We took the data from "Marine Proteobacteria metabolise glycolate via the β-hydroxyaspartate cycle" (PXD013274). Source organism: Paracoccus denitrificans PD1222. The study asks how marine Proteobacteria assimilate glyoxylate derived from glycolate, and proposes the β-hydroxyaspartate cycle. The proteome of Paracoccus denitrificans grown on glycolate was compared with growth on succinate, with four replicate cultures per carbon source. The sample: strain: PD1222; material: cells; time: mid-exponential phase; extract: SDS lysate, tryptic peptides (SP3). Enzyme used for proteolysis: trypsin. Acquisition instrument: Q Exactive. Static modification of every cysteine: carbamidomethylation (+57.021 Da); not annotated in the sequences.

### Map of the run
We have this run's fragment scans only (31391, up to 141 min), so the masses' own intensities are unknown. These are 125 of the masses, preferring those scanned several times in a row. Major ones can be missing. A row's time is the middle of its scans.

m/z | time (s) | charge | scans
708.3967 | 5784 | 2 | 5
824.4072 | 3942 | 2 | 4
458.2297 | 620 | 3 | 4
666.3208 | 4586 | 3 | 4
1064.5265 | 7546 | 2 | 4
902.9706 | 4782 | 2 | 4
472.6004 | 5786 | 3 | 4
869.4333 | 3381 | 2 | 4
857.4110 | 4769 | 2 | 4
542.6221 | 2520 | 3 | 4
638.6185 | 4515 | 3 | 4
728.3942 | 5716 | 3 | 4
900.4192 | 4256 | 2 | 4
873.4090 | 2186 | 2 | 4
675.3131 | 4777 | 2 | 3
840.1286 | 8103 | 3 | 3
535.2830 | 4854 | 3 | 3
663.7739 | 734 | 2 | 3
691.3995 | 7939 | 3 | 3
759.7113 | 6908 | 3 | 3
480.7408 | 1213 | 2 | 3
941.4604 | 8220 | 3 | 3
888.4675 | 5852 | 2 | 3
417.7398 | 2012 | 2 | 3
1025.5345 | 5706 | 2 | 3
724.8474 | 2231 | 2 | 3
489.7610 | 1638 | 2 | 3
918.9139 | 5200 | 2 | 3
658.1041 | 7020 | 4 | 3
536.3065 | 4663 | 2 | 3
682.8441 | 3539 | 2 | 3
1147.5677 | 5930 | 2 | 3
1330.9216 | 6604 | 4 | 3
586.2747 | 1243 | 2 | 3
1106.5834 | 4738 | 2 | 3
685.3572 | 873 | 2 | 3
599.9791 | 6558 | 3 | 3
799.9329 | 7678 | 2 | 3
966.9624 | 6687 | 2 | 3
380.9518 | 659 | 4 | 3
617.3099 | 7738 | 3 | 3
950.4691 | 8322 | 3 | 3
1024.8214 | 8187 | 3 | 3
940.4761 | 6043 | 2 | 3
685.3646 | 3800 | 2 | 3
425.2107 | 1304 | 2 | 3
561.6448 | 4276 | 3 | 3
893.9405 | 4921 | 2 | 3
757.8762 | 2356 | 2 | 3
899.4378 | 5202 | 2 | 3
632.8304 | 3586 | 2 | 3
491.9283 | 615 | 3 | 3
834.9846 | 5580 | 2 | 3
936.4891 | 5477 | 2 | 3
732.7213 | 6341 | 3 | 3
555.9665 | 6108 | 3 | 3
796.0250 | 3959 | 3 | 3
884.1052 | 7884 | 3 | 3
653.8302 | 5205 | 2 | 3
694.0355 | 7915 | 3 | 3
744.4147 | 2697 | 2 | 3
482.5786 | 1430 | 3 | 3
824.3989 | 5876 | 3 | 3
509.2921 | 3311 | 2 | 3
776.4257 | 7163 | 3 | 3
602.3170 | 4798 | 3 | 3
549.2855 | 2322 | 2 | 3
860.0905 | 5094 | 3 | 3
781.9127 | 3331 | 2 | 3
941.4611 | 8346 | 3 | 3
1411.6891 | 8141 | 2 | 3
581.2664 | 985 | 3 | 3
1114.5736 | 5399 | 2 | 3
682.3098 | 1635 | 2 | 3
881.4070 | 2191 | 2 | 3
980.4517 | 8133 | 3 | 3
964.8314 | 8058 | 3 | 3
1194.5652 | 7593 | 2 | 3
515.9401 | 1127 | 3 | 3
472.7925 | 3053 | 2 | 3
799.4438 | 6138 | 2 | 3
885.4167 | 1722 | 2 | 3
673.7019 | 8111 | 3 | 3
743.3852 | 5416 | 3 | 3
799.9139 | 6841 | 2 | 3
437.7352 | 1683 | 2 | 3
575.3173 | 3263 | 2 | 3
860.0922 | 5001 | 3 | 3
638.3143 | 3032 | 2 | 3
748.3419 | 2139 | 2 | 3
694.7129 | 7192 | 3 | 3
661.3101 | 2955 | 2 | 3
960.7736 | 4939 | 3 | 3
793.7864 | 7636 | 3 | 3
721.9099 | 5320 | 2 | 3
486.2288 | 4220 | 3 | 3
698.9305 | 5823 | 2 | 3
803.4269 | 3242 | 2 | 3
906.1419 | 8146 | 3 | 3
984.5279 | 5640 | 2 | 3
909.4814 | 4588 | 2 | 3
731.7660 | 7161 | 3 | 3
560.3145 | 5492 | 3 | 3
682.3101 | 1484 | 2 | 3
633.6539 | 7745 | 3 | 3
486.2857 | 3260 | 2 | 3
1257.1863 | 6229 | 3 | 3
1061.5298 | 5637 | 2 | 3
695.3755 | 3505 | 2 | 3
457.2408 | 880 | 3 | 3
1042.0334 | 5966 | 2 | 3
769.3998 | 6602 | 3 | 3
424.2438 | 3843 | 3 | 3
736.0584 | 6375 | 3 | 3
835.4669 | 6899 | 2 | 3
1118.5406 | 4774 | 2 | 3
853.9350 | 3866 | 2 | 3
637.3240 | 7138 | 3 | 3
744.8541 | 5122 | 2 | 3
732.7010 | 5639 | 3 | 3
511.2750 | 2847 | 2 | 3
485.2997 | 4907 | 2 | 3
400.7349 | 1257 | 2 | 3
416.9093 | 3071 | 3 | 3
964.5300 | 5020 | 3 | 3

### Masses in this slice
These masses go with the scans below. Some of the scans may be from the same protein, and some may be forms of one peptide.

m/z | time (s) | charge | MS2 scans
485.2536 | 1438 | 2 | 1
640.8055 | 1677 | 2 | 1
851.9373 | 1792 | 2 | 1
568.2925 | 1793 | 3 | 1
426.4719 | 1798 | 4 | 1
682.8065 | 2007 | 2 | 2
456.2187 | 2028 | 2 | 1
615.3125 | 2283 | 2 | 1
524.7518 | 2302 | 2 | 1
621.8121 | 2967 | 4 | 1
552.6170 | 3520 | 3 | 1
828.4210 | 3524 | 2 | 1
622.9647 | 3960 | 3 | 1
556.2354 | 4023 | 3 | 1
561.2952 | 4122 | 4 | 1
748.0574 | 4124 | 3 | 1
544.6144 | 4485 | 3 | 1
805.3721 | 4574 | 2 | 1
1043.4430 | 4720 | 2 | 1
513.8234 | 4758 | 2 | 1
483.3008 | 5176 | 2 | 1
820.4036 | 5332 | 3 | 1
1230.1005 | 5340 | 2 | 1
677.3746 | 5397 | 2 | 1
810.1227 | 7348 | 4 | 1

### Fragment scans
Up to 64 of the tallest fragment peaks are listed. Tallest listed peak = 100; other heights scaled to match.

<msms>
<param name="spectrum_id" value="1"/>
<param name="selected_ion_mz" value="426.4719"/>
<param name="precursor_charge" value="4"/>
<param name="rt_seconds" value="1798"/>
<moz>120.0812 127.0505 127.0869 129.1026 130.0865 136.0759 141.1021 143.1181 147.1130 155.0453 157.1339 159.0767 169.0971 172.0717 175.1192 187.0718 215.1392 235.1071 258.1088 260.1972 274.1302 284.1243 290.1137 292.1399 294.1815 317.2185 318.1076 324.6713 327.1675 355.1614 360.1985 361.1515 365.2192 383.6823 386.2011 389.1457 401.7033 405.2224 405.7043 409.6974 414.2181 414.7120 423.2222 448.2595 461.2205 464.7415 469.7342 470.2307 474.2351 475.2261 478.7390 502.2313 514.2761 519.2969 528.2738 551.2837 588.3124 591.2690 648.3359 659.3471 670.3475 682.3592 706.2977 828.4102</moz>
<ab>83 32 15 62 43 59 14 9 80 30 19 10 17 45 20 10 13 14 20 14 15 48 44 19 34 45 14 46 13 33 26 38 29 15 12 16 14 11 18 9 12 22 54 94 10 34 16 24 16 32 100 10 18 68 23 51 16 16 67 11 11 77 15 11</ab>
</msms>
Peptide: GPHLQHTGQVPADAFK
Match probability: 99%
Assigned peaks: [(147.1130, "y1"), (294.1815, "y2"), (365.2192, "y3"), (551.2837, "y5"), (648.3359, "y6"), (324.6713, "y6++"), (292.1399, "b3"), (405.2224, "b4"), (670.3475, "b6"), (386.2011, "b7++"), (828.4102, "b8"), (414.7120, "b8++"), (478.7390, "b9++"), (528.2738, "b10++"), (129.1026, "y1-H2O"), (130.0865, "y1-NH3"), (274.1302, "b3-H2O"), (405.7043, "b8-H2O++"), (469.7342, "b9-H2O++"), (470.2307, "b9-NH3++"), (127.0869, "a2"), (258.1088, "internal ADA"), (284.1243, "internal PAD"), (355.1614, "internal PADA"), (502.2313, "internal PADAF"), (120.0812, "immonium F")]
Apparently also in the isolation window: GNYAMGLK/2 at m/z 427.22, with b2 172.0717, y2 260.1972, y3 317.2185, y4 448.2595, y5 519.2969, y6 682.3592

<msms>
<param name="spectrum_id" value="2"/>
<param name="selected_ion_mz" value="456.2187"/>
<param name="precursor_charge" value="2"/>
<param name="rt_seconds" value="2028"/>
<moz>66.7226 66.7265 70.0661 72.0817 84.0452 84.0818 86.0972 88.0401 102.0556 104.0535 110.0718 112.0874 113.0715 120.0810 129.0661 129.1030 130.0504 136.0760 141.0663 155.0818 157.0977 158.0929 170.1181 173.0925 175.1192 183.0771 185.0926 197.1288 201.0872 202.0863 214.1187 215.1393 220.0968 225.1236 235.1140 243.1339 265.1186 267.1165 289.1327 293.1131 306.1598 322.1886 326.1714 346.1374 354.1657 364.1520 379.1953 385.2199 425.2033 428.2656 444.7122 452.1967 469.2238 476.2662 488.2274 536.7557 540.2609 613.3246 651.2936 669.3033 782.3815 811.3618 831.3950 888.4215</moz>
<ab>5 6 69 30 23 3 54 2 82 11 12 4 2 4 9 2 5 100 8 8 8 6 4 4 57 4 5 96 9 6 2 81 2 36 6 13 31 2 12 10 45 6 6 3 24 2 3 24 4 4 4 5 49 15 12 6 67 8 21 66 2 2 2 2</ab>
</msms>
Peptide: ELEAYMR
Match probability: 99%
Assigned peaks: [(175.1192, "y1"), (306.1598, "y2"), (469.2238, "y3"), (540.2609, "y4"), (669.3033, "y5"), (782.3815, "y6"), (243.1339, "b2"), (158.0929, "y1-NH3"), (289.1327, "y2-NH3"), (452.1967, "y3-NH3"), (651.2936, "y5-H2O"), (225.1236, "b2-H2O"), (354.1657, "b3-H2O"), (425.2033, "b4-H2O"), (102.0556, "a1"), (215.1393, "a2"), (173.0925, "internal EA-CO"), (183.0771, "internal EA-H2O"), (201.0872, "internal EA"), (346.1374, "internal EAY-H2O"), (364.1520, "internal EAY"), (84.0452, "immonium E-H2O"), (86.0972, "immonium L/I"), (104.0535, "immonium M"), (112.0874, "immonium R-NH3"), (136.0760, "immonium Y")]

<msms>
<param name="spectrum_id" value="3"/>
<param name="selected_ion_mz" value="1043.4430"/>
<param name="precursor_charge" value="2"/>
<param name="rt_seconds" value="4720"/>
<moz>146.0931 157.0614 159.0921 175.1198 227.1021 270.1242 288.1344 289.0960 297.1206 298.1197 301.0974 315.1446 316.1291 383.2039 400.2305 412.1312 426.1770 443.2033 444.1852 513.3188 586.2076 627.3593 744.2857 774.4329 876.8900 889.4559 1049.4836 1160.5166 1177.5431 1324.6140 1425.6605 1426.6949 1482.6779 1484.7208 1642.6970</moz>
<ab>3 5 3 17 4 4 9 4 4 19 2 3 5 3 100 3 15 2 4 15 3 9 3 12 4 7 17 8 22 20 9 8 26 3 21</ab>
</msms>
Peptide: EWQCGTFQCDFNLPQR
Match probability: 90%
Assigned peaks: [(175.1198, "y1"), (400.2305, "y3"), (513.3188, "y4"), (627.3593, "y5"), (774.4329, "y6"), (889.4559, "y7"), (1049.4836, "y8"), (1177.5431, "y9"), (1324.6140, "y10"), (1425.6605, "y11"), (1482.6779, "y12"), (1642.6970, "y13"), (316.1291, "b2"), (444.1852, "b3"), (383.2039, "y3-NH3"), (1160.5166, "y9-NH3"), (876.8900, "y14-H2O++"), (298.1197, "b2-H2O"), (426.1770, "b3-H2O"), (586.2076, "b4-H2O"), (744.2857, "b6-H2O"), (288.1344, "a2"), (289.0960, "internal QC"), (315.1446, "internal WQ"), (159.0921, "immonium W")]

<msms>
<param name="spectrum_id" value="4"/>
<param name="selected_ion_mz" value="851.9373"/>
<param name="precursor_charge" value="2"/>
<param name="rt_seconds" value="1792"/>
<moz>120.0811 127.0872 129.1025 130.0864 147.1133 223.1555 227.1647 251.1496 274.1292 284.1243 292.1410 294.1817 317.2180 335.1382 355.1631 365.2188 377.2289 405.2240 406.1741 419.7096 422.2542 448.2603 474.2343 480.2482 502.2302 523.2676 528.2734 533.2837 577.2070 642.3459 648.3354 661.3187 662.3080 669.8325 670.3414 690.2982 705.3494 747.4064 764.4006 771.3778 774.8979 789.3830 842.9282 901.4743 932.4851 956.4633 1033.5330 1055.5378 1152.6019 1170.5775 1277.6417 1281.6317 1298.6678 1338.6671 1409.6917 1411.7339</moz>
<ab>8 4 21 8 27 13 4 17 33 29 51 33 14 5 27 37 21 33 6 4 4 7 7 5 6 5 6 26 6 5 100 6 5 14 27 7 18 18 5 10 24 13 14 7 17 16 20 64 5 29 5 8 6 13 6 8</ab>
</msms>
The same neutral mass as scan 1, in a different charge state and at about the same time. Shared peaks include scan 1's b3, b4, b6, b10++, y1, y2, y3 and y6.
Peptide: GPHLQHTGQVPADAFK
Match probability: 99%
Assigned peaks: [(147.1133, "y1"), (294.1817, "y2"), (365.2188, "y3"), (480.2482, "y4"), (648.3354, "y6"), (747.4064, "y7"), (932.4851, "y9"), (1033.5330, "y10"), (1411.7339, "y13"), (774.8979, "y14++"), (292.1410, "b3"), (405.2240, "b4"), (533.2837, "b5"), (670.3414, "b6"), (956.4633, "b9"), (1055.5378, "b10"), (528.2734, "b10++"), (1152.6019, "b11"), (1338.6671, "b13"), (669.8325, "b13++"), (1409.6917, "b14"), (705.3494, "b14++"), (129.1025, "y1-H2O"), (130.0864, "y1-NH3"), (1281.6317, "y12-NH3"), (274.1292, "b3-H2O"), (661.3187, "b13-NH3++"), (127.0872, "a2"), (377.2289, "a4"), (642.3459, "a6"), (842.9282, "p-H2O++"), (223.1555, "internal HL-CO"), (251.1496, "internal HL"), (284.1243, "internal PAD"), (355.1631, "internal PADA"), (502.2302, "internal PADAF"), (120.0811, "immonium F")]

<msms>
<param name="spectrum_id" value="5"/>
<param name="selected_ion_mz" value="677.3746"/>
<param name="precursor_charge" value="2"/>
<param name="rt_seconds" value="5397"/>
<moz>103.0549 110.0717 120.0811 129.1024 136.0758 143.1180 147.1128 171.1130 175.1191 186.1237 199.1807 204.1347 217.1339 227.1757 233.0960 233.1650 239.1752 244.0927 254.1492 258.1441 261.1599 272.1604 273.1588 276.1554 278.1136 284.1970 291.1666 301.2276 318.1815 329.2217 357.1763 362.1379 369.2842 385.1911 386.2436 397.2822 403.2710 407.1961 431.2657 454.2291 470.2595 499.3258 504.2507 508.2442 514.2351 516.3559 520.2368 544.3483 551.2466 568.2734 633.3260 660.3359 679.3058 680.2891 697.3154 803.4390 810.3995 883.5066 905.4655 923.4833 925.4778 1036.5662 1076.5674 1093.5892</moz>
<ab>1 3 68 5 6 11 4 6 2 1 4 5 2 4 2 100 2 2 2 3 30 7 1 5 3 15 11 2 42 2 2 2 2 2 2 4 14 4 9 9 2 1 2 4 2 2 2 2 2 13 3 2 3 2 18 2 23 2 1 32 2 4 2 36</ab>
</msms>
Peptide: FIGILIENYSGK
Match probability: 99%
Assigned peaks: [(147.1128, "y1"), (204.1347, "y2"), (291.1666, "y3"), (454.2291, "y4"), (568.2734, "y5"), (697.3154, "y6"), (810.3995, "y7"), (923.4833, "y8"), (1036.5662, "y9"), (1093.5892, "y10"), (261.1599, "b2"), (318.1815, "b3"), (431.2657, "b4"), (544.3483, "b5"), (129.1024, "y1-H2O"), (186.1237, "y2-H2O"), (273.1588, "y3-H2O"), (551.2466, "y5-NH3"), (679.3058, "y6-H2O"), (680.2891, "y6-NH3"), (905.4655, "y8-H2O"), (1076.5674, "y10-NH3"), (233.1650, "a2"), (403.2710, "a4"), (516.3559, "a5"), (143.1180, "internal IG-CO"), (171.1130, "internal IG"), (199.1807, "internal IL-CO"), (227.1757, "internal IL"), (244.0927, "internal EN"), (278.1136, "internal NY"), (284.1970, "internal IGI"), (357.1763, "internal IEN"), (397.2822, "internal IGIL"), (470.2595, "internal LIEN"), (520.2368, "internal IENY"), (120.0811, "immonium F"), (136.0758, "immonium Y")]

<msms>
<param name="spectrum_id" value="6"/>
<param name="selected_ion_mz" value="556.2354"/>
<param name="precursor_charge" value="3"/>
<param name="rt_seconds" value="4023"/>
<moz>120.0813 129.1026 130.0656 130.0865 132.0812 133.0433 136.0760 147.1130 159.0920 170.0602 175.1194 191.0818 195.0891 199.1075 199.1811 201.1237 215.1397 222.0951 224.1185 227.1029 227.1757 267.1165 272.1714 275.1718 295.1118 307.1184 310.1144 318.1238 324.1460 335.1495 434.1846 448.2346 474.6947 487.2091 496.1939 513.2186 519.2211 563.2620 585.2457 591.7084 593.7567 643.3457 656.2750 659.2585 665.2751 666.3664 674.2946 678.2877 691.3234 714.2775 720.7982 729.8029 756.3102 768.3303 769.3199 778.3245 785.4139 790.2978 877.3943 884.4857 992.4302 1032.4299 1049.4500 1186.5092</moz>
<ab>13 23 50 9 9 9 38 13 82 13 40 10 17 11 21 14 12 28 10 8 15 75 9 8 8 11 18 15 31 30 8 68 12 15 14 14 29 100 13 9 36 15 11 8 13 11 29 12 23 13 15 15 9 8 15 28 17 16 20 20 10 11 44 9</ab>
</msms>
Peptide: MYWHGDWQDLCR
Match probability: 99%
Assigned peaks: [(175.1194, "y1"), (335.1495, "y2"), (448.2346, "y3"), (563.2620, "y4"), (691.3234, "y5"), (877.3943, "y6"), (992.4302, "y7"), (1049.4500, "y8"), (1186.5092, "y9"), (593.7567, "y9++"), (768.3303, "y11++"), (295.1118, "b2"), (790.2978, "b6"), (318.1238, "y2-NH3"), (674.2946, "y5-NH3"), (1032.4299, "y8-NH3"), (585.2457, "y9-NH3++"), (678.2877, "y10-NH3++"), (267.1165, "a2"), (195.0891, "internal HG"), (310.1144, "internal HGD"), (324.1460, "internal WH"), (487.2091, "internal YWH"), (496.1939, "internal WHGD"), (133.0433, "immonium C(cam)"), (136.0760, "immonium Y"), (159.0920, "immonium W")]

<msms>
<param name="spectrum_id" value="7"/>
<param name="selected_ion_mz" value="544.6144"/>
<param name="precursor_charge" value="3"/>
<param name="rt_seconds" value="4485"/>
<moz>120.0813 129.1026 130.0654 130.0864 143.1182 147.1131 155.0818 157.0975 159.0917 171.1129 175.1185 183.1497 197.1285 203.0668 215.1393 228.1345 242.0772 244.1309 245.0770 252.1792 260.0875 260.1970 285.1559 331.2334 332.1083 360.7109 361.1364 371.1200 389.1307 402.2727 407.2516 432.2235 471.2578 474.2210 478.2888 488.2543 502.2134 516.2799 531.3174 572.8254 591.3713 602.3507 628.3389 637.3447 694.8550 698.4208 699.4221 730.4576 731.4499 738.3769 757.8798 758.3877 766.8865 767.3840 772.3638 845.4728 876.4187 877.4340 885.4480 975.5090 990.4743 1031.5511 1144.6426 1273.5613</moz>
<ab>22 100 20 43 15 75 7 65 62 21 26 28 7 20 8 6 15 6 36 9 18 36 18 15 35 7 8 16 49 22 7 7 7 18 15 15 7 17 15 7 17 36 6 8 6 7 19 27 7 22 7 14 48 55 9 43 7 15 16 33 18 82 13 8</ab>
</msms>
Peptide: VGSDEIWDKAEAALK
Match probability: 99%
Assigned peaks: [(147.1131, "y1"), (260.1970, "y2"), (331.2334, "y3"), (402.2727, "y4"), (531.3174, "y5"), (602.3507, "y6"), (730.4576, "y7"), (845.4728, "y8"), (1031.5511, "y9"), (516.2799, "y9++"), (1144.6426, "y10"), (572.8254, "y10++"), (637.3447, "y11++"), (694.8550, "y12++"), (738.3769, "y13++"), (766.8865, "y14++"), (157.0975, "b2"), (244.1309, "b3"), (130.0864, "y1-NH3"), (628.3389, "y11-H2O++"), (757.8798, "y14-H2O++"), (129.1026, "a2"), (203.0668, "internal SD"), (242.0772, "internal GSD-H2O"), (245.0770, "internal DE"), (260.0875, "internal GSD"), (332.1083, "internal SDE"), (389.1307, "internal GSDE"), (159.0917, "immonium W"), (767.3840, "y14++ 13C")]

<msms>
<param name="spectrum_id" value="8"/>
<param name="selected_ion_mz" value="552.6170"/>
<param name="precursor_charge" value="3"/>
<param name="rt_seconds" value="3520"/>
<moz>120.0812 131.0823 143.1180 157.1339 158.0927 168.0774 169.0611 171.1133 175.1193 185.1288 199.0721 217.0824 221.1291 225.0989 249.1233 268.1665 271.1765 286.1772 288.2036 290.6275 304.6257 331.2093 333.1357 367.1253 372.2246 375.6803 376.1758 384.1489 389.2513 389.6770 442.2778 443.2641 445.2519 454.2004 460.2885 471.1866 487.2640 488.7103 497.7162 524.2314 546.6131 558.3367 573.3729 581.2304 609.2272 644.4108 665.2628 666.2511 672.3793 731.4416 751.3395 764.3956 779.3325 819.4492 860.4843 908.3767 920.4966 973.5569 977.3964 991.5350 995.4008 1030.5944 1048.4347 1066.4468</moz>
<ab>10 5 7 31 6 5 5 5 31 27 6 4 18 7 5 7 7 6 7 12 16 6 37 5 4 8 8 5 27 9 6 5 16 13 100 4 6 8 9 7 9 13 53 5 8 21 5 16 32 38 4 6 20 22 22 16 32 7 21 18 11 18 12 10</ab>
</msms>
Peptide: QGSESHGLESAIATLR
Match probability: 99%
Assigned peaks: [(175.1193, "y1"), (288.2036, "y2"), (389.2513, "y3"), (460.2885, "y4"), (573.3729, "y5"), (644.4108, "y6"), (731.4416, "y7"), (860.4843, "y8"), (1030.5944, "y10"), (764.3956, "y15++"), (271.1765, "y2-NH3"), (372.2246, "y3-NH3"), (442.2778, "y4-H2O"), (443.2641, "y4-NH3"), (168.0774, "b2-H2O"), (169.0611, "b2-NH3"), (384.1489, "b4-H2O"), (471.1866, "b5-H2O"), (609.2272, "b6-NH3"), (304.6257, "b6-H2O++"), (665.2628, "b7-H2O"), (666.2511, "b7-NH3"), (333.1357, "b7-H2O++"), (779.3325, "b8-NH3"), (389.6770, "b8-H2O++"), (908.3767, "b9-NH3"), (454.2004, "b9-H2O++"), (995.4008, "b10-NH3"), (497.7162, "b10-H2O++"), (1066.4468, "b11-NH3"), (158.0927, "a2"), (546.6131, "p-H2O+++"), (143.1180, "internal GL-CO"), (171.1133, "internal GL"), (199.0721, "internal SE-H2O"), (217.0824, "internal SE"), (225.0989, "internal SH")]
Apparently also in the isolation window: IATFNINGVR/2 at m/z 552.81, with b2 185.1288, b3 286.1772, y3 331.2093, y4 445.2519, y5 558.3367, y6 672.3793, y7 819.4492, y8 920.4966, y9 991.5350

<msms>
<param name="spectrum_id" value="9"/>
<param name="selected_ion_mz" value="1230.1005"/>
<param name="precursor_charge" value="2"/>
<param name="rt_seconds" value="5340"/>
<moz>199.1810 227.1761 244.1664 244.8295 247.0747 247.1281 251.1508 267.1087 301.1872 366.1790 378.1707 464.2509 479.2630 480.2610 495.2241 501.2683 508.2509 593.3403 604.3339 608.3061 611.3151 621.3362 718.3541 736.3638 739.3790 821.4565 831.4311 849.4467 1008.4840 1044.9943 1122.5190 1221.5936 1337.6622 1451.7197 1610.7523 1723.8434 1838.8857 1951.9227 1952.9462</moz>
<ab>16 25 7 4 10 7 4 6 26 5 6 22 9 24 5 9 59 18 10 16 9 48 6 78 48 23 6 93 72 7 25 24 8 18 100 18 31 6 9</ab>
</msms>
Peptide: GAIEHLDLPYEVNPGDGAFYGPK
Match probability: 99%
Assigned peaks: [(244.1664, "y2"), (301.1872, "y3"), (464.2509, "y4"), (611.3151, "y5"), (739.3790, "y7"), (1008.4840, "y10"), (1122.5190, "y11"), (1221.5936, "y12"), (1610.7523, "y15"), (1723.8434, "y16"), (1838.8857, "y17"), (1951.9227, "y18"), (1044.9943, "y19++"), (508.2509, "b5"), (621.3362, "b6"), (736.3638, "b7"), (849.4467, "b8"), (1337.6622, "b12"), (1451.7197, "b13"), (718.3541, "b7-H2O"), (831.4311, "b8-H2O"), (593.3403, "a6"), (821.4565, "a8"), (251.1508, "internal HL"), (267.1087, "internal EH"), (366.1790, "internal HLD"), (479.2630, "internal HLDL"), (495.2241, "internal EHLD")]

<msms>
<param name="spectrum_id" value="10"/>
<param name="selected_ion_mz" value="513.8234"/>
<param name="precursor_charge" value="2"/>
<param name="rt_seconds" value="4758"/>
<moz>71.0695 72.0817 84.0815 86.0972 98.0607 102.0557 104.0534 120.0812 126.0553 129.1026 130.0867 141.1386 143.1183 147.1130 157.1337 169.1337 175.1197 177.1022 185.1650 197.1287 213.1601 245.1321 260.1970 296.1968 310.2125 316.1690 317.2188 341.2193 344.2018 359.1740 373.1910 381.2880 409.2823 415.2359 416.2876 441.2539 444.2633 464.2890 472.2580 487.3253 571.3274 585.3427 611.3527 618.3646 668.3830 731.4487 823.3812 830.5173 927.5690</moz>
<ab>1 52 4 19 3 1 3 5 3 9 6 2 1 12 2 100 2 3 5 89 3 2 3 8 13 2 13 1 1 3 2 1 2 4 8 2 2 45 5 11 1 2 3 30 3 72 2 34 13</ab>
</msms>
Peptide: VPVIMAVGLK
Match probability: 99%
Assigned peaks: [(147.1130, "y1"), (260.1970, "y2"), (317.2188, "y3"), (416.2876, "y4"), (487.3253, "y5"), (618.3646, "y6"), (731.4487, "y7"), (830.5173, "y8"), (927.5690, "y9"), (464.2890, "y9++"), (197.1287, "b2"), (296.1968, "b3"), (409.2823, "b4"), (611.3527, "b6"), (129.1026, "y1-H2O"), (130.0867, "y1-NH3"), (169.1337, "a2"), (381.2880, "a4"), (185.1650, "internal VI-CO"), (213.1601, "internal VI"), (245.1321, "internal IM"), (310.2125, "internal PVI"), (316.1690, "internal IMA"), (341.2193, "internal AVGL"), (344.2018, "internal VIM"), (359.1740, "internal MAVG"), (415.2359, "internal VIMA"), (441.2539, "internal PVIM"), (72.0817, "immonium V"), (84.0815, "immonium K-NH3"), (86.0972, "immonium L/I"), (104.0534, "immonium M")]

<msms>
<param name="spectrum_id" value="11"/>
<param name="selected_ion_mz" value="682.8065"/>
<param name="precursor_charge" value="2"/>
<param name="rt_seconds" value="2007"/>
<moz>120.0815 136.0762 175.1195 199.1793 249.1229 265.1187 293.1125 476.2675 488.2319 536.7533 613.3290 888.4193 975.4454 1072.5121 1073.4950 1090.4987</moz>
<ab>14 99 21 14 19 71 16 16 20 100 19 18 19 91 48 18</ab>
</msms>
Peptide: YEPSGSMHGLMR
Match probability: 99%
Assigned peaks: [(175.1195, "y1"), (476.2675, "y4"), (613.3290, "y5"), (888.4193, "y8"), (975.4454, "y9"), (488.2319, "y9++"), (1072.5121, "y10"), (536.7533, "y10++"), (293.1125, "b2"), (265.1187, "a2"), (136.0762, "immonium Y")]

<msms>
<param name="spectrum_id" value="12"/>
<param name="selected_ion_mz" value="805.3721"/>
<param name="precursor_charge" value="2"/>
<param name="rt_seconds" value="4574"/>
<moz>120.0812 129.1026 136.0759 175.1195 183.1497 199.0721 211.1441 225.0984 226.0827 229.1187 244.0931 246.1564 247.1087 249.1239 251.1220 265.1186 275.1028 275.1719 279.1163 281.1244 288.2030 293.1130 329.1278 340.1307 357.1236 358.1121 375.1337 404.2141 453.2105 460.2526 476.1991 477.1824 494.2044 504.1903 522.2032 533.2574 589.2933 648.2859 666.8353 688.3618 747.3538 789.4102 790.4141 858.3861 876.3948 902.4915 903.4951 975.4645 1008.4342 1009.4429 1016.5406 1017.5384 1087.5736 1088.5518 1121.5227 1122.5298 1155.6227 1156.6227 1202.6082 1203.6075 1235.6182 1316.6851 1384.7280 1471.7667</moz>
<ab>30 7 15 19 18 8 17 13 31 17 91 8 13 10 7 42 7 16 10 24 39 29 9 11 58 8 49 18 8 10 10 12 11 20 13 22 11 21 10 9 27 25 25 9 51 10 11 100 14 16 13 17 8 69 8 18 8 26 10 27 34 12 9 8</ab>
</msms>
Peptide: ENMFIVEVDEEGAK
Match probability: 99%
Assigned peaks: [(275.1719, "y3"), (404.2141, "y4"), (533.2574, "y5"), (648.2859, "y6"), (747.3538, "y7"), (876.3948, "y8"), (975.4645, "y9"), (1088.5518, "y10"), (1235.6182, "y11"), (244.0931, "b2"), (375.1337, "b3"), (522.2032, "b4"), (129.1026, "y1-H2O"), (858.3861, "y8-H2O"), (226.0827, "b2-H2O"), (357.1236, "b3-H2O"), (504.1903, "b4-H2O"), (494.2044, "a4"), (229.1187, "internal VE"), (251.1220, "internal MF-CO"), (279.1163, "internal MF"), (120.0812, "immonium F")]
Apparently also in the isolation window: EYIDANLTVEGDLR/2 at m/z 804.40, with y1 175.1195, y2 288.2030, b2 293.1130, y4 460.2526, y5 589.2933, y6 688.3618, y7 789.4102, y8 902.4915, y9 1016.5406, y10 1087.5736, y11 1202.6082

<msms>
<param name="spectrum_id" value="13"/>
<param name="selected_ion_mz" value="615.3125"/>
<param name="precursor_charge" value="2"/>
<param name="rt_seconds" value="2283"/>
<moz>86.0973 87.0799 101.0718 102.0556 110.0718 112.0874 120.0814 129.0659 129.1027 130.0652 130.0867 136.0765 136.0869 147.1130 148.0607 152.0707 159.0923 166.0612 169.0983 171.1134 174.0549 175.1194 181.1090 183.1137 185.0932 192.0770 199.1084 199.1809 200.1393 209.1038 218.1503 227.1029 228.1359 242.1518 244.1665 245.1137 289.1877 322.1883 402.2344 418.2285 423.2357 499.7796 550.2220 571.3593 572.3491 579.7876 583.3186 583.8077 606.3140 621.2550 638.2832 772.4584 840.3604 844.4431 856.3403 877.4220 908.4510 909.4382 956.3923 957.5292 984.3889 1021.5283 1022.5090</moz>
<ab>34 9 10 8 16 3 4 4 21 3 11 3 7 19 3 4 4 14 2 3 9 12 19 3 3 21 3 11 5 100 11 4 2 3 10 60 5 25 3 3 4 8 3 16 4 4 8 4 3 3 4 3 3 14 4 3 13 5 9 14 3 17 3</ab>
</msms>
Peptide: AHLTM[Oxidation]LEEAAK
Match probability: 99%
Assigned peaks: [(147.1130, "y1"), (218.1503, "y2"), (289.1877, "y3"), (418.2285, "y4"), (1021.5283, "y9"), (209.1038, "b2"), (322.1883, "b3"), (423.2357, "b4"), (129.1027, "y1-H2O"), (130.0867, "y1-NH3"), (200.1393, "y2-H2O"), (844.4431, "y8-CH4SO"), (957.5292, "y9-CH4SO"), (181.1090, "a2"), (583.3186, "p-CH4SO++"), (606.3140, "p-H2O++"), (86.0973, "immonium L/I"), (102.0556, "immonium E"), (110.0718, "immonium H")]

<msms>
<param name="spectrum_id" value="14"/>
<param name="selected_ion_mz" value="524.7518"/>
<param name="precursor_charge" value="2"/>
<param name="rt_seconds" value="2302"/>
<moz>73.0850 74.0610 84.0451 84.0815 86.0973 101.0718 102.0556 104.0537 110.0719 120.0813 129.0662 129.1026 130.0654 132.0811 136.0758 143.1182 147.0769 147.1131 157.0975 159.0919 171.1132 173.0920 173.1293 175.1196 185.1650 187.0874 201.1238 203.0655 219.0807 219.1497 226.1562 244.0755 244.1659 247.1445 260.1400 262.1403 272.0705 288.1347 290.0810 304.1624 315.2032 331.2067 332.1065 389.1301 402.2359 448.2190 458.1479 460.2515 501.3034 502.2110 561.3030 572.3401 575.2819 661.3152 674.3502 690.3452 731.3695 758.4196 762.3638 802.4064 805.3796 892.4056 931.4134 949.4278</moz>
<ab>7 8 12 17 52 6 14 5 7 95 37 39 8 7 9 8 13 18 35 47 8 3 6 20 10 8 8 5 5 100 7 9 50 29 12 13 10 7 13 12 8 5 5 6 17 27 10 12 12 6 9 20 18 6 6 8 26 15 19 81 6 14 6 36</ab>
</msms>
Compared with scan 7, the neutral mass is about 583.33 Da lighter. Shared peaks include that scan's b2 and y1. Moved by the same mass: that scan's y8 to 262.1403 (y2 here), y9 to 448.2190 (y3 here), y10 to 561.3030 (y4 here).
Peptide: VGSDEIWDK
Match probability: 99%
Assigned peaks: [(147.1131, "y1"), (262.1403, "y2"), (448.2190, "y3"), (561.3030, "y4"), (690.3452, "y5"), (805.3796, "y6"), (892.4056, "y7"), (949.4278, "y8"), (157.0975, "b2"), (931.4134, "y8-H2O"), (129.1026, "a2"), (332.1065, "internal SDE"), (389.1301, "internal GSDE"), (84.0451, "immonium E-H2O"), (84.0815, "immonium K-NH3"), (86.0973, "immonium L/I"), (102.0556, "immonium E"), (159.0919, "immonium W")]
Apparently also in the isolation window: FVAGVDEVGR/2 at m/z 524.78, with y1 175.1196, b2 247.1445, y3 331.2067, y4 460.2515, y5 575.2819, y6 674.3502, y7 731.3695, y8 802.4064

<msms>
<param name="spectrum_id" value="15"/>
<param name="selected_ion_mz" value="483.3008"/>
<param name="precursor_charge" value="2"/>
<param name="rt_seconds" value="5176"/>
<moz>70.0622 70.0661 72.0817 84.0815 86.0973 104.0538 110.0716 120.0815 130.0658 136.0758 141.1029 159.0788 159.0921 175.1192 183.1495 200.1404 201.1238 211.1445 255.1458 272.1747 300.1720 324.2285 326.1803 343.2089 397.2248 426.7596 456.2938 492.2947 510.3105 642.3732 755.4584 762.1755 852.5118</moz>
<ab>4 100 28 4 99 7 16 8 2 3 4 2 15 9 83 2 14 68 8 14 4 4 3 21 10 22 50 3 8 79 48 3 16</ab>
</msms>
Peptide: LPLWLAPR
Match probability: 99%
Assigned peaks: [(175.1192, "y1"), (272.1747, "y2"), (343.2089, "y3"), (456.2938, "y4"), (642.3732, "y5"), (755.4584, "y6"), (852.5118, "y7"), (426.7596, "y7++"), (211.1445, "b2"), (324.2285, "b3"), (510.3105, "b4"), (255.1458, "y2-NH3"), (326.1803, "y3-NH3"), (492.2947, "b4-H2O"), (183.1495, "a2"), (300.1720, "internal LW"), (397.2248, "internal PLW"), (70.0661, "immonium P"), (86.0973, "immonium L/I"), (159.0921, "immonium W")]

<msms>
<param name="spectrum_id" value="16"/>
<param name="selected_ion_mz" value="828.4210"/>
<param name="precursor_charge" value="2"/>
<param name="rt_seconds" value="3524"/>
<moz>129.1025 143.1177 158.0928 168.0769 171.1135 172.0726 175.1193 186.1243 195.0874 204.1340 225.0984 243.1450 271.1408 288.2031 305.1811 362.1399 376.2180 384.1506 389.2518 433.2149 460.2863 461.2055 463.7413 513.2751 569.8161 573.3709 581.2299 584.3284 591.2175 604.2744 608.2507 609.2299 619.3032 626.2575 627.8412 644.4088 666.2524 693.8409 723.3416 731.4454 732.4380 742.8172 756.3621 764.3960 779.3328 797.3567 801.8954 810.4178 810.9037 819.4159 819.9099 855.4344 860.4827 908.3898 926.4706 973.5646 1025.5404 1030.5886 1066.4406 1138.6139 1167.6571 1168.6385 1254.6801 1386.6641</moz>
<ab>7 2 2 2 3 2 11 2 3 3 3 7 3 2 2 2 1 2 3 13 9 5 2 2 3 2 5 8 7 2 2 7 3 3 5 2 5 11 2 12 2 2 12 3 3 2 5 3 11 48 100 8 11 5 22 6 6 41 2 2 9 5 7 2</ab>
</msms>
The same neutral mass as scan 8, at another charge and at about the same time. Shared peaks include scan 8's y3, y4, y5, y6, y7, y8, y10 and y15++.
Peptide: QGSESHGLESAIATLR
Match probability: 99%
Assigned peaks: [(175.1193, "y1"), (288.2031, "y2"), (389.2518, "y3"), (460.2863, "y4"), (573.3709, "y5"), (644.4088, "y6"), (731.4454, "y7"), (860.4827, "y8"), (973.5646, "y9"), (1030.5886, "y10"), (1167.6571, "y11"), (584.3284, "y11++"), (1254.6801, "y12"), (627.8412, "y12++"), (764.3960, "y15++"), (626.2575, "b6"), (168.0769, "b2-H2O"), (384.1506, "b4-H2O"), (608.2507, "b6-H2O"), (609.2299, "b6-NH3"), (666.2524, "b7-NH3"), (779.3328, "b8-NH3"), (1066.4406, "b11-NH3"), (158.0928, "a2"), (819.4159, "p-H2O++"), (819.9099, "p-NH3++"), (143.1177, "internal GL-CO"), (171.1135, "internal GL"), (195.0874, "internal HG"), (225.0984, "internal SH")]

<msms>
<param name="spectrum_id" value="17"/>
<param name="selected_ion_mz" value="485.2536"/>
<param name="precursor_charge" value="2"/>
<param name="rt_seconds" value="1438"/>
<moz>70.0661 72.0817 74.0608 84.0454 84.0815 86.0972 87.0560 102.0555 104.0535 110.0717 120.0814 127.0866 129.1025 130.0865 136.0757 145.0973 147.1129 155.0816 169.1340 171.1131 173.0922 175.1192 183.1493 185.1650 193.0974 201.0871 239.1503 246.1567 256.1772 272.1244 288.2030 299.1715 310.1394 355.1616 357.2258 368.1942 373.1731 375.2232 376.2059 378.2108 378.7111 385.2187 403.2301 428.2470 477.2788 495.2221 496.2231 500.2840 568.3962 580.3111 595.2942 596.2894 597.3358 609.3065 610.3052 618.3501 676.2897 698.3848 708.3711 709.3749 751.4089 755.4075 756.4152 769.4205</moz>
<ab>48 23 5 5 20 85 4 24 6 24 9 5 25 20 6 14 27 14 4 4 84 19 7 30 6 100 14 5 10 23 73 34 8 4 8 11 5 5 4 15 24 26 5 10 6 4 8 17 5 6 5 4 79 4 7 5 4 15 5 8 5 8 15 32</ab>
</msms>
Peptide: AEATPPDLR
Match probability: 99%
Assigned peaks: [(175.1192, "y1"), (288.2030, "y2"), (403.2301, "y3"), (500.2840, "y4"), (597.3358, "y5"), (299.1715, "y5++"), (698.3848, "y6"), (769.4205, "y7"), (201.0871, "b2"), (272.1244, "b3"), (373.1731, "b4"), (385.2187, "y3-H2O"), (580.3111, "y5-NH3"), (751.4089, "y7-H2O"), (376.2059, "y7-H2O++"), (355.1616, "b4-H2O"), (173.0922, "a2"), (310.1394, "internal PPD"), (70.0661, "immonium P"), (74.0608, "immonium T"), (84.0454, "immonium E-H2O"), (86.0972, "immonium L/I"), (102.0555, "immonium E")]

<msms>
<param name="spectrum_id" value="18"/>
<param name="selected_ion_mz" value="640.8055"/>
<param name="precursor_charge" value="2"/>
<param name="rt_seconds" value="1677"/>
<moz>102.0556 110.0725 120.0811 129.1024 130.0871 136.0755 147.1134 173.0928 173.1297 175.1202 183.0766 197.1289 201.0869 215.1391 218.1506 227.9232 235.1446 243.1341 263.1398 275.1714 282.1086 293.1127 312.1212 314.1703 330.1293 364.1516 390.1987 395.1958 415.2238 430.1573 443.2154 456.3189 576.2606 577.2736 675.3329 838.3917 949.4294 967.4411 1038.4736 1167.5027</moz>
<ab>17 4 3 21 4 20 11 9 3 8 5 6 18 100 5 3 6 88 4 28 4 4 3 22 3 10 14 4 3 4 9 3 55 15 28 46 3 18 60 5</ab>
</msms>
Peptide: LEAEYVGEDGAK
Match probability: 99%
Assigned peaks: [(147.1134, "y1"), (218.1506, "y2"), (275.1714, "y3"), (390.1987, "y4"), (576.2606, "y6"), (675.3329, "y7"), (838.3917, "y8"), (967.4411, "y9"), (1038.4736, "y10"), (1167.5027, "y11"), (243.1341, "b2"), (314.1703, "b3"), (443.2154, "b4"), (129.1024, "y1-H2O"), (130.0871, "y1-NH3"), (949.4294, "y9-H2O"), (215.1391, "a2"), (173.0928, "internal EA-CO"), (183.0766, "internal EA-H2O"), (201.0869, "internal EA"), (235.1446, "internal YV-CO"), (263.1398, "internal YV"), (293.1127, "internal EY"), (312.1212, "internal EAE-H2O"), (330.1293, "internal EAE"), (364.1516, "internal AEY"), (102.0556, "immonium E"), (136.0755, "immonium Y")]

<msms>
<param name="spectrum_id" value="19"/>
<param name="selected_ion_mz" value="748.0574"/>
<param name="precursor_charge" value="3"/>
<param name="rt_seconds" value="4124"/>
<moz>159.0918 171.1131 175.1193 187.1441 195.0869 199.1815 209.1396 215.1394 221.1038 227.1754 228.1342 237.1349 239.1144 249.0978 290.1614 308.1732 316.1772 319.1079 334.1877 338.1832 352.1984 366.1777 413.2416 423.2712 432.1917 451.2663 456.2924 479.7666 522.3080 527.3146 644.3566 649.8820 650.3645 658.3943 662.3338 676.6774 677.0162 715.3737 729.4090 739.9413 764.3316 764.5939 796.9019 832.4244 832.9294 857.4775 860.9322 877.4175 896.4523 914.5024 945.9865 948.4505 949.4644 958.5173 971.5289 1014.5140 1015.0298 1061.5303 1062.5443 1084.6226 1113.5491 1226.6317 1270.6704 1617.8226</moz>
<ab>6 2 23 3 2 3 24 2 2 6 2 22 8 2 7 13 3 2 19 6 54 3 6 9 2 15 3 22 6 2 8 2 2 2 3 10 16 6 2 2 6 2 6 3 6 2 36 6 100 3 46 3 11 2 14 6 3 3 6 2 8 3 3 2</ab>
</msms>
Peptide: LTHVAGAYWLGDASRPMLQR
Match probability: 99%
Assigned peaks: [(175.1193, "y1"), (644.3566, "y5"), (958.5173, "y8"), (479.7666, "y8++"), (715.3737, "y12++"), (796.9019, "y13++"), (832.4244, "y14++"), (860.9322, "y15++"), (896.4523, "y16++"), (945.9865, "y17++"), (1014.5140, "y18++"), (676.6774, "y18+++"), (215.1394, "b2"), (352.1984, "b3"), (451.2663, "b4"), (522.3080, "b5"), (650.3645, "b7"), (1113.5491, "y10-NH3"), (1226.6317, "y11-NH3"), (334.1877, "b3-H2O"), (187.1441, "a2"), (423.2712, "a4"), (171.1131, "internal VA"), (209.1396, "internal HV-CO"), (221.1038, "internal TH-H2O"), (228.1342, "internal VAG"), (237.1349, "internal HV"), (239.1144, "internal TH"), (308.1732, "internal HVA"), (338.1832, "internal THV"), (159.0918, "immonium W"), (677.0162, "y18+++ 13C"), (832.9294, "y14++ 13C")]

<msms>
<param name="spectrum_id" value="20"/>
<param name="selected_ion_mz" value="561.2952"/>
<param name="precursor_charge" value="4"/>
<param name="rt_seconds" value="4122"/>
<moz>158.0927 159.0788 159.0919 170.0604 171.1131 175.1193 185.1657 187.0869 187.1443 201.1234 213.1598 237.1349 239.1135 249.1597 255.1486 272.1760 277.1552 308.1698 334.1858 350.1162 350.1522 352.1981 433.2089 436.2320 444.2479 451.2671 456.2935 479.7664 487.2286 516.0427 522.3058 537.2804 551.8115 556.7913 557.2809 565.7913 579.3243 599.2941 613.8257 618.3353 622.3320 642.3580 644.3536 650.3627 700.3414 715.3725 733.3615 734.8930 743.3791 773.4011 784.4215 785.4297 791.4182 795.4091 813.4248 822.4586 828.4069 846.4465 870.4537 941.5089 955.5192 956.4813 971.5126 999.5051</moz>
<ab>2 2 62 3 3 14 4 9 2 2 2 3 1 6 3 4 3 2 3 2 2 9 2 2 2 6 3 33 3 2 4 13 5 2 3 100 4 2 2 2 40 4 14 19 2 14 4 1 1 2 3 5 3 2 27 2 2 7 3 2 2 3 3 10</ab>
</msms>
Same neutral mass as scan 19, at another charge and at about the same time. Shared peaks include that scan's b3, b4, b5, b7, y1, y5, y8++ and y12++.
Peptide: LTHVAGAYWLGDASRPMLQR
Match probability: 99%
Assigned peaks: [(175.1193, "y1"), (644.3536, "y5"), (444.2479, "y7++"), (479.7664, "y8++"), (537.2804, "y9++"), (565.7913, "y10++"), (622.3320, "y11++"), (715.3725, "y12++"), (352.1981, "b3"), (451.2671, "b4"), (522.3058, "b5"), (579.3243, "b6"), (650.3627, "b7"), (813.4248, "b8"), (999.5051, "b9"), (158.0927, "y1-NH3"), (870.4537, "y7-NH3"), (557.2809, "y10-NH3++"), (613.8257, "y11-NH3++"), (334.1858, "b3-H2O"), (795.4091, "b8-H2O"), (187.1443, "a2"), (785.4297, "a8"), (971.5126, "a9"), (171.1131, "internal VA"), (237.1349, "internal HV"), (239.1135, "internal TH"), (308.1698, "internal HVA"), (350.1522, "internal YW"), (159.0919, "immonium W")]

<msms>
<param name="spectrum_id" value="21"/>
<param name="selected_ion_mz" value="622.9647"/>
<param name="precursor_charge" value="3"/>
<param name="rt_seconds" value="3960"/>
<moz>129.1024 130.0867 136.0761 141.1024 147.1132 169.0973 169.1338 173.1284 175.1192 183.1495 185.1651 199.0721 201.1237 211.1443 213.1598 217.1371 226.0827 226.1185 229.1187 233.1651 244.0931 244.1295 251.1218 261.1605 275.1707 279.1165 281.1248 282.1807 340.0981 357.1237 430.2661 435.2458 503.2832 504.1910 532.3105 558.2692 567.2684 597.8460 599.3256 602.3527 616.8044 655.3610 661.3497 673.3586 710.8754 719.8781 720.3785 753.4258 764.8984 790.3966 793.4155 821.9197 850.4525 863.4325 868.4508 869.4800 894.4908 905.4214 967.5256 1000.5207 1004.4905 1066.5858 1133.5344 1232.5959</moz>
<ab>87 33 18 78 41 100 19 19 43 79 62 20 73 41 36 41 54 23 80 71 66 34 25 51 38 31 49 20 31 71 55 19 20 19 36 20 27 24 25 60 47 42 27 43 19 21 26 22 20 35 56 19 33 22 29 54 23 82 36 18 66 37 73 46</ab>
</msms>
Relative to scan 12, the neutral mass is about 257.14 Da heavier. The peaks in common include scan 12's b2. Shifted by that mass: that scan's y3 to 532.3105 (y5 here), y4 to 661.3497 (y6 here), y5 to 790.3966 (y7 here), y6 to 905.4214 (y8 here), y7 to 1004.4905 (y9 here).
Peptide: ENMFIVEVDEEGAKEK
Match probability: 99%
Assigned peaks: [(147.1132, "y1"), (532.3105, "y5"), (661.3497, "y6"), (790.3966, "y7"), (905.4214, "y8"), (1004.4905, "y9"), (1133.5344, "y10"), (567.2684, "y10++"), (1232.5959, "y11"), (616.8044, "y11++"), (244.0931, "b2"), (129.1024, "y1-H2O"), (130.0867, "y1-NH3"), (558.2692, "y10-H2O++"), (226.0827, "b2-H2O"), (357.1237, "b3-H2O"), (504.1910, "b4-H2O")]

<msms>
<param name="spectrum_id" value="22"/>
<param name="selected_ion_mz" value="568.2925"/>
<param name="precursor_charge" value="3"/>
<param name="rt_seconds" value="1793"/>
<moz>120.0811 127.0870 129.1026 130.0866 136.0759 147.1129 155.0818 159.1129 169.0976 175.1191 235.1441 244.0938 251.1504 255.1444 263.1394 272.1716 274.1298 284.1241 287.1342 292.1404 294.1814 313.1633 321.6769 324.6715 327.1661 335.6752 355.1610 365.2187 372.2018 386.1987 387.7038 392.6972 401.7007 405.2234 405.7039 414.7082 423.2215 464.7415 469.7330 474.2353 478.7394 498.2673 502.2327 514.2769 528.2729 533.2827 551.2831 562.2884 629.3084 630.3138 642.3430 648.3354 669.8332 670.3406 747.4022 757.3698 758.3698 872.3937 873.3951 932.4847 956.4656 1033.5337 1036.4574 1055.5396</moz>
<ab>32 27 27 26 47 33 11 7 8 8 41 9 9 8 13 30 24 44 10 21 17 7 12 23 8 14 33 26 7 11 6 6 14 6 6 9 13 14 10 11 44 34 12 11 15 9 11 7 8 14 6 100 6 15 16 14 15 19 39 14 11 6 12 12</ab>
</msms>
The same neutral mass as scan 1, at another charge and at about the same time. The peaks in common include that scan's b9++, b10++, y1, y2, y3, y5, y6 and y6++.
Peptide: GPHLQHTGQVPADAFK
Match probability: 99%
Assigned peaks: [(147.1129, "y1"), (294.1814, "y2"), (365.2187, "y3"), (551.2831, "y5"), (648.3354, "y6"), (324.6715, "y6++"), (747.4022, "y7"), (932.4847, "y9"), (1033.5337, "y10"), (155.0818, "b2"), (292.1404, "b3"), (405.2234, "b4"), (533.2827, "b5"), (670.3406, "b6"), (335.6752, "b6++"), (386.1987, "b7++"), (414.7082, "b8++"), (956.4656, "b9"), (478.7394, "b9++"), (1055.5396, "b10"), (528.2729, "b10++"), (669.8332, "b13++"), (129.1026, "y1-H2O"), (130.0866, "y1-NH3"), (274.1298, "b3-H2O"), (405.7039, "b8-H2O++"), (469.7330, "b9-H2O++"), (127.0870, "a2"), (642.3430, "a6"), (562.2884, "p-H2O+++"), (169.0976, "internal PA"), (251.1504, "internal HL"), (284.1241, "internal PAD"), (287.1342, "internal TGQ"), (355.1610, "internal PADA"), (502.2327, "internal PADAF"), (120.0811, "immonium F")]

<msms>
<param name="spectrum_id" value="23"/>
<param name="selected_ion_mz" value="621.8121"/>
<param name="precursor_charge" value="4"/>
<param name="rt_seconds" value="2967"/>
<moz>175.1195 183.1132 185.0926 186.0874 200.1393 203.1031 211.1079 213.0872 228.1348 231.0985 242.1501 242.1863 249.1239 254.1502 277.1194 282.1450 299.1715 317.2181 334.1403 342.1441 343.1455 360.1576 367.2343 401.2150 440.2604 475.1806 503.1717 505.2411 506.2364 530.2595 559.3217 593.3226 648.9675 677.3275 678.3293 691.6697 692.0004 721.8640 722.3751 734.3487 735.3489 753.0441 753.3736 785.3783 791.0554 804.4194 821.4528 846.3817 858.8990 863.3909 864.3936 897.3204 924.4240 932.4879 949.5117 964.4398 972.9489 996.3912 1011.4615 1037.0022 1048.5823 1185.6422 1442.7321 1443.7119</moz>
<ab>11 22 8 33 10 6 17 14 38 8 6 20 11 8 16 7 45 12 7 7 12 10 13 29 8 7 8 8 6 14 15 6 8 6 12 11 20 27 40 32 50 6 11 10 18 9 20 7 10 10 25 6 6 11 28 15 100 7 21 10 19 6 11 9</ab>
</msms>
Peptide: INALKPMNCPCHVQVYNQGLK
Match probability: 99%
Assigned peaks: [(317.2181, "y3"), (559.3217, "y5"), (821.4528, "y7"), (949.5117, "y8"), (1048.5823, "y9"), (1185.6422, "y10"), (593.3226, "y10++"), (1442.7321, "y12"), (721.8640, "y12++"), (858.8990, "y14++"), (924.4240, "y15++"), (972.9489, "y16++"), (648.9675, "y16+++"), (1037.0022, "y17++"), (691.6697, "y17+++"), (753.0441, "y19+++"), (791.0554, "y20+++"), (228.1348, "b2"), (299.1715, "b3"), (242.1863, "y2-H2O"), (804.4194, "y7-NH3"), (932.4879, "y8-NH3"), (964.4398, "y16-NH3++"), (211.1079, "b2-NH3"), (282.1450, "b3-NH3"), (200.1393, "a2"), (186.0874, "internal NA"), (343.1455, "internal PMN"), (503.1717, "internal PMNC"), (505.2411, "internal QVYN"), (692.0004, "y17+++ 13C"), (753.3736, "y19+++ 13C")]
Apparently also in the isolation window: ETFEGFEPER/2 at m/z 620.78, with y1 175.1195, b2 231.0985, y3 401.2150, y4 530.2595, y5 677.3275, y6 734.3487, y7 863.3909

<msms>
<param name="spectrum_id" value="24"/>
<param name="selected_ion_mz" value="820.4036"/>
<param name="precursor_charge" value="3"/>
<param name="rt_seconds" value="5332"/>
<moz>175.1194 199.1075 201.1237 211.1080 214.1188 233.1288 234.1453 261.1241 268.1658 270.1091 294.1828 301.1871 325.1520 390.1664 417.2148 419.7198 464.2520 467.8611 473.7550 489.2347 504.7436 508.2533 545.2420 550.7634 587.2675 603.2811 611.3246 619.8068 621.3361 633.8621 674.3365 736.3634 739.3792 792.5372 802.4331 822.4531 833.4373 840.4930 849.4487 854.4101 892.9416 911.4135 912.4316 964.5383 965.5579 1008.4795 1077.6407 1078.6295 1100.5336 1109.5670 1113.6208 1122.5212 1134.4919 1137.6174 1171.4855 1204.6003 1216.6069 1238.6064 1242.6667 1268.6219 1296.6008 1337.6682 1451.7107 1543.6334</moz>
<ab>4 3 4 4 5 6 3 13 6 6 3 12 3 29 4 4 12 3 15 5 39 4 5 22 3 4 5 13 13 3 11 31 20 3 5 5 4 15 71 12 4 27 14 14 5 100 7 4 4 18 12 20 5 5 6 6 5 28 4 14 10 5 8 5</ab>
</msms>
The same neutral mass as scan 9, in a different charge state and at about the same time. Recurring here: scan 9's b12, b13, y3, y4, y5, y7, y10 and y11.
Peptide: GAIEHLDLPYEVNPGDGAFYGPK
Match probability: 99%
Assigned peaks: [(301.1871, "y3"), (464.2520, "y4"), (611.3246, "y5"), (739.3792, "y7"), (854.4101, "y8"), (1008.4795, "y10"), (504.7436, "y10++"), (1122.5212, "y11"), (508.2533, "b5"), (621.3361, "b6"), (736.3634, "b7"), (849.4487, "b8"), (473.7550, "b9++"), (1109.5670, "b10"), (1238.6064, "b11"), (619.8068, "b11++"), (1337.6682, "b12"), (1451.7107, "b13"), (1100.5336, "y20-H2O++"), (214.1188, "internal VN"), (233.1288, "internal PY-CO"), (261.1241, "internal PY"), (270.1091, "internal PGD"), (390.1664, "internal PYE"), (489.2347, "internal DLPY"), (603.2811, "internal PYEVN")]

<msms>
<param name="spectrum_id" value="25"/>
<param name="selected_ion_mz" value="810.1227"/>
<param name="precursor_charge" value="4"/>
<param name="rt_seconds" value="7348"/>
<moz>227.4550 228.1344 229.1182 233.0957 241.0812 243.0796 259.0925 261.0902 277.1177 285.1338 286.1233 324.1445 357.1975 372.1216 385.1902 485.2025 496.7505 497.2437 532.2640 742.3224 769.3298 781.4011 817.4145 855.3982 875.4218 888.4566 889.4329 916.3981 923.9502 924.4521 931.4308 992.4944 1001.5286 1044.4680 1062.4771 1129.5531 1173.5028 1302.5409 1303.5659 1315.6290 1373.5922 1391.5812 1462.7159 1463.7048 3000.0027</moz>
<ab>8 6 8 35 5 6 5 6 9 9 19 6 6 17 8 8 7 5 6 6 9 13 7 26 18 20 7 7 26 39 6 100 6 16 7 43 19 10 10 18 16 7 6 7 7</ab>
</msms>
Peptide: EMELFHFQEEAPGMVFWHPNGWSIYR
Match probability: 90%
Assigned peaks: [(781.4011, "y6"), (992.4944, "y8"), (496.7505, "y8++"), (1129.5531, "y9"), (1315.6290, "y10"), (1462.7159, "y11"), (875.4218, "y14++"), (923.9502, "y15++"), (261.0902, "b2"), (1062.4771, "b8"), (1391.5812, "b11"), (243.0796, "b2-H2O"), (372.1216, "b3-H2O"), (485.2025, "b4-H2O"), (769.3298, "b6-H2O"), (916.3981, "b7-H2O"), (1044.4680, "b8-H2O"), (1173.5028, "b9-H2O"), (1302.5409, "b10-H2O"), (1373.5922, "b11-H2O"), (233.0957, "a2"), (241.0812, "internal EE-H2O"), (259.0925, "internal EE"), (285.1338, "internal FH"), (286.1233, "internal PGM"), (324.1445, "internal WH"), (385.1902, "internal PGMV"), (924.4521, "y15++ 13C")]

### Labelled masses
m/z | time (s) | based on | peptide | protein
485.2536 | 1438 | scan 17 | AEATPPDLR | thrS
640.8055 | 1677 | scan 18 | LEAEYVGEDGAK | thrS
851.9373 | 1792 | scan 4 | GPHLQHTGQVPADAFK | thrS
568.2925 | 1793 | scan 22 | GPHLQHTGQVPADAFK | thrS
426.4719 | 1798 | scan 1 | GPHLQHTGQVPADAFK | thrS
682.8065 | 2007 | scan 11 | YEPSGSMHGLMR | thrS
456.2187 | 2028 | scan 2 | ELEAYMR | thrS
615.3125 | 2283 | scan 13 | AHLTM[Oxidation]LEEAAK | thrS
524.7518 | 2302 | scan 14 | VGSDEIWDK | thrS
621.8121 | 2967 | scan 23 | INALKPMNCPCHVQVYNQGLK | thrS
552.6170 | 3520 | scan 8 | QGSESHGLESAIATLR | thrS
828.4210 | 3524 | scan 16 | QGSESHGLESAIATLR | thrS
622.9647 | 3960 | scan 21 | ENMFIVEVDEEGAKEK | thrS
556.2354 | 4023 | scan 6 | MYWHGDWQDLCR | thrS
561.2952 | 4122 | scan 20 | LTHVAGAYWLGDASRPMLQR | thrS
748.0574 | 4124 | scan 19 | LTHVAGAYWLGDASRPMLQR | thrS
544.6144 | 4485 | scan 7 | VGSDEIWDKAEAALK | thrS
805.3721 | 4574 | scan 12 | ENMFIVEVDEEGAK | thrS
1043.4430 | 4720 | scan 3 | EWQCGTFQCDFNLPQR | thrS
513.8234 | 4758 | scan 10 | VPVIMAVGLK | thrS
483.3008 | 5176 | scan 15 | LPLWLAPR | thrS
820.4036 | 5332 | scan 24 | GAIEHLDLPYEVNPGDGAFYGPK | thrS
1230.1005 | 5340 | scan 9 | GAIEHLDLPYEVNPGDGAFYGPK | thrS
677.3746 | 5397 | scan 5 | FIGILIENYSGK | thrS
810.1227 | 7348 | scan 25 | EMELFHFQEEAPGMVFWHPNGWSIYR | thrS

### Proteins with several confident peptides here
- Scans 1, 2, 3, 4, 5, 6, 7, 8, 9, 10, 11, 12, 13, 14, 15, 16, 17, 18, 19, 20, 21, 22, 23, 24 and 25: 20 peptides of Threonine--tRNA ligase (thrS, A1B0M2). These scans cover residues 174-221, 235-245, 254-286, 319-334, 336-356, 374-385, 438-475, 487-514, 531-550, 600-609 and 624-648 of its 648 residues.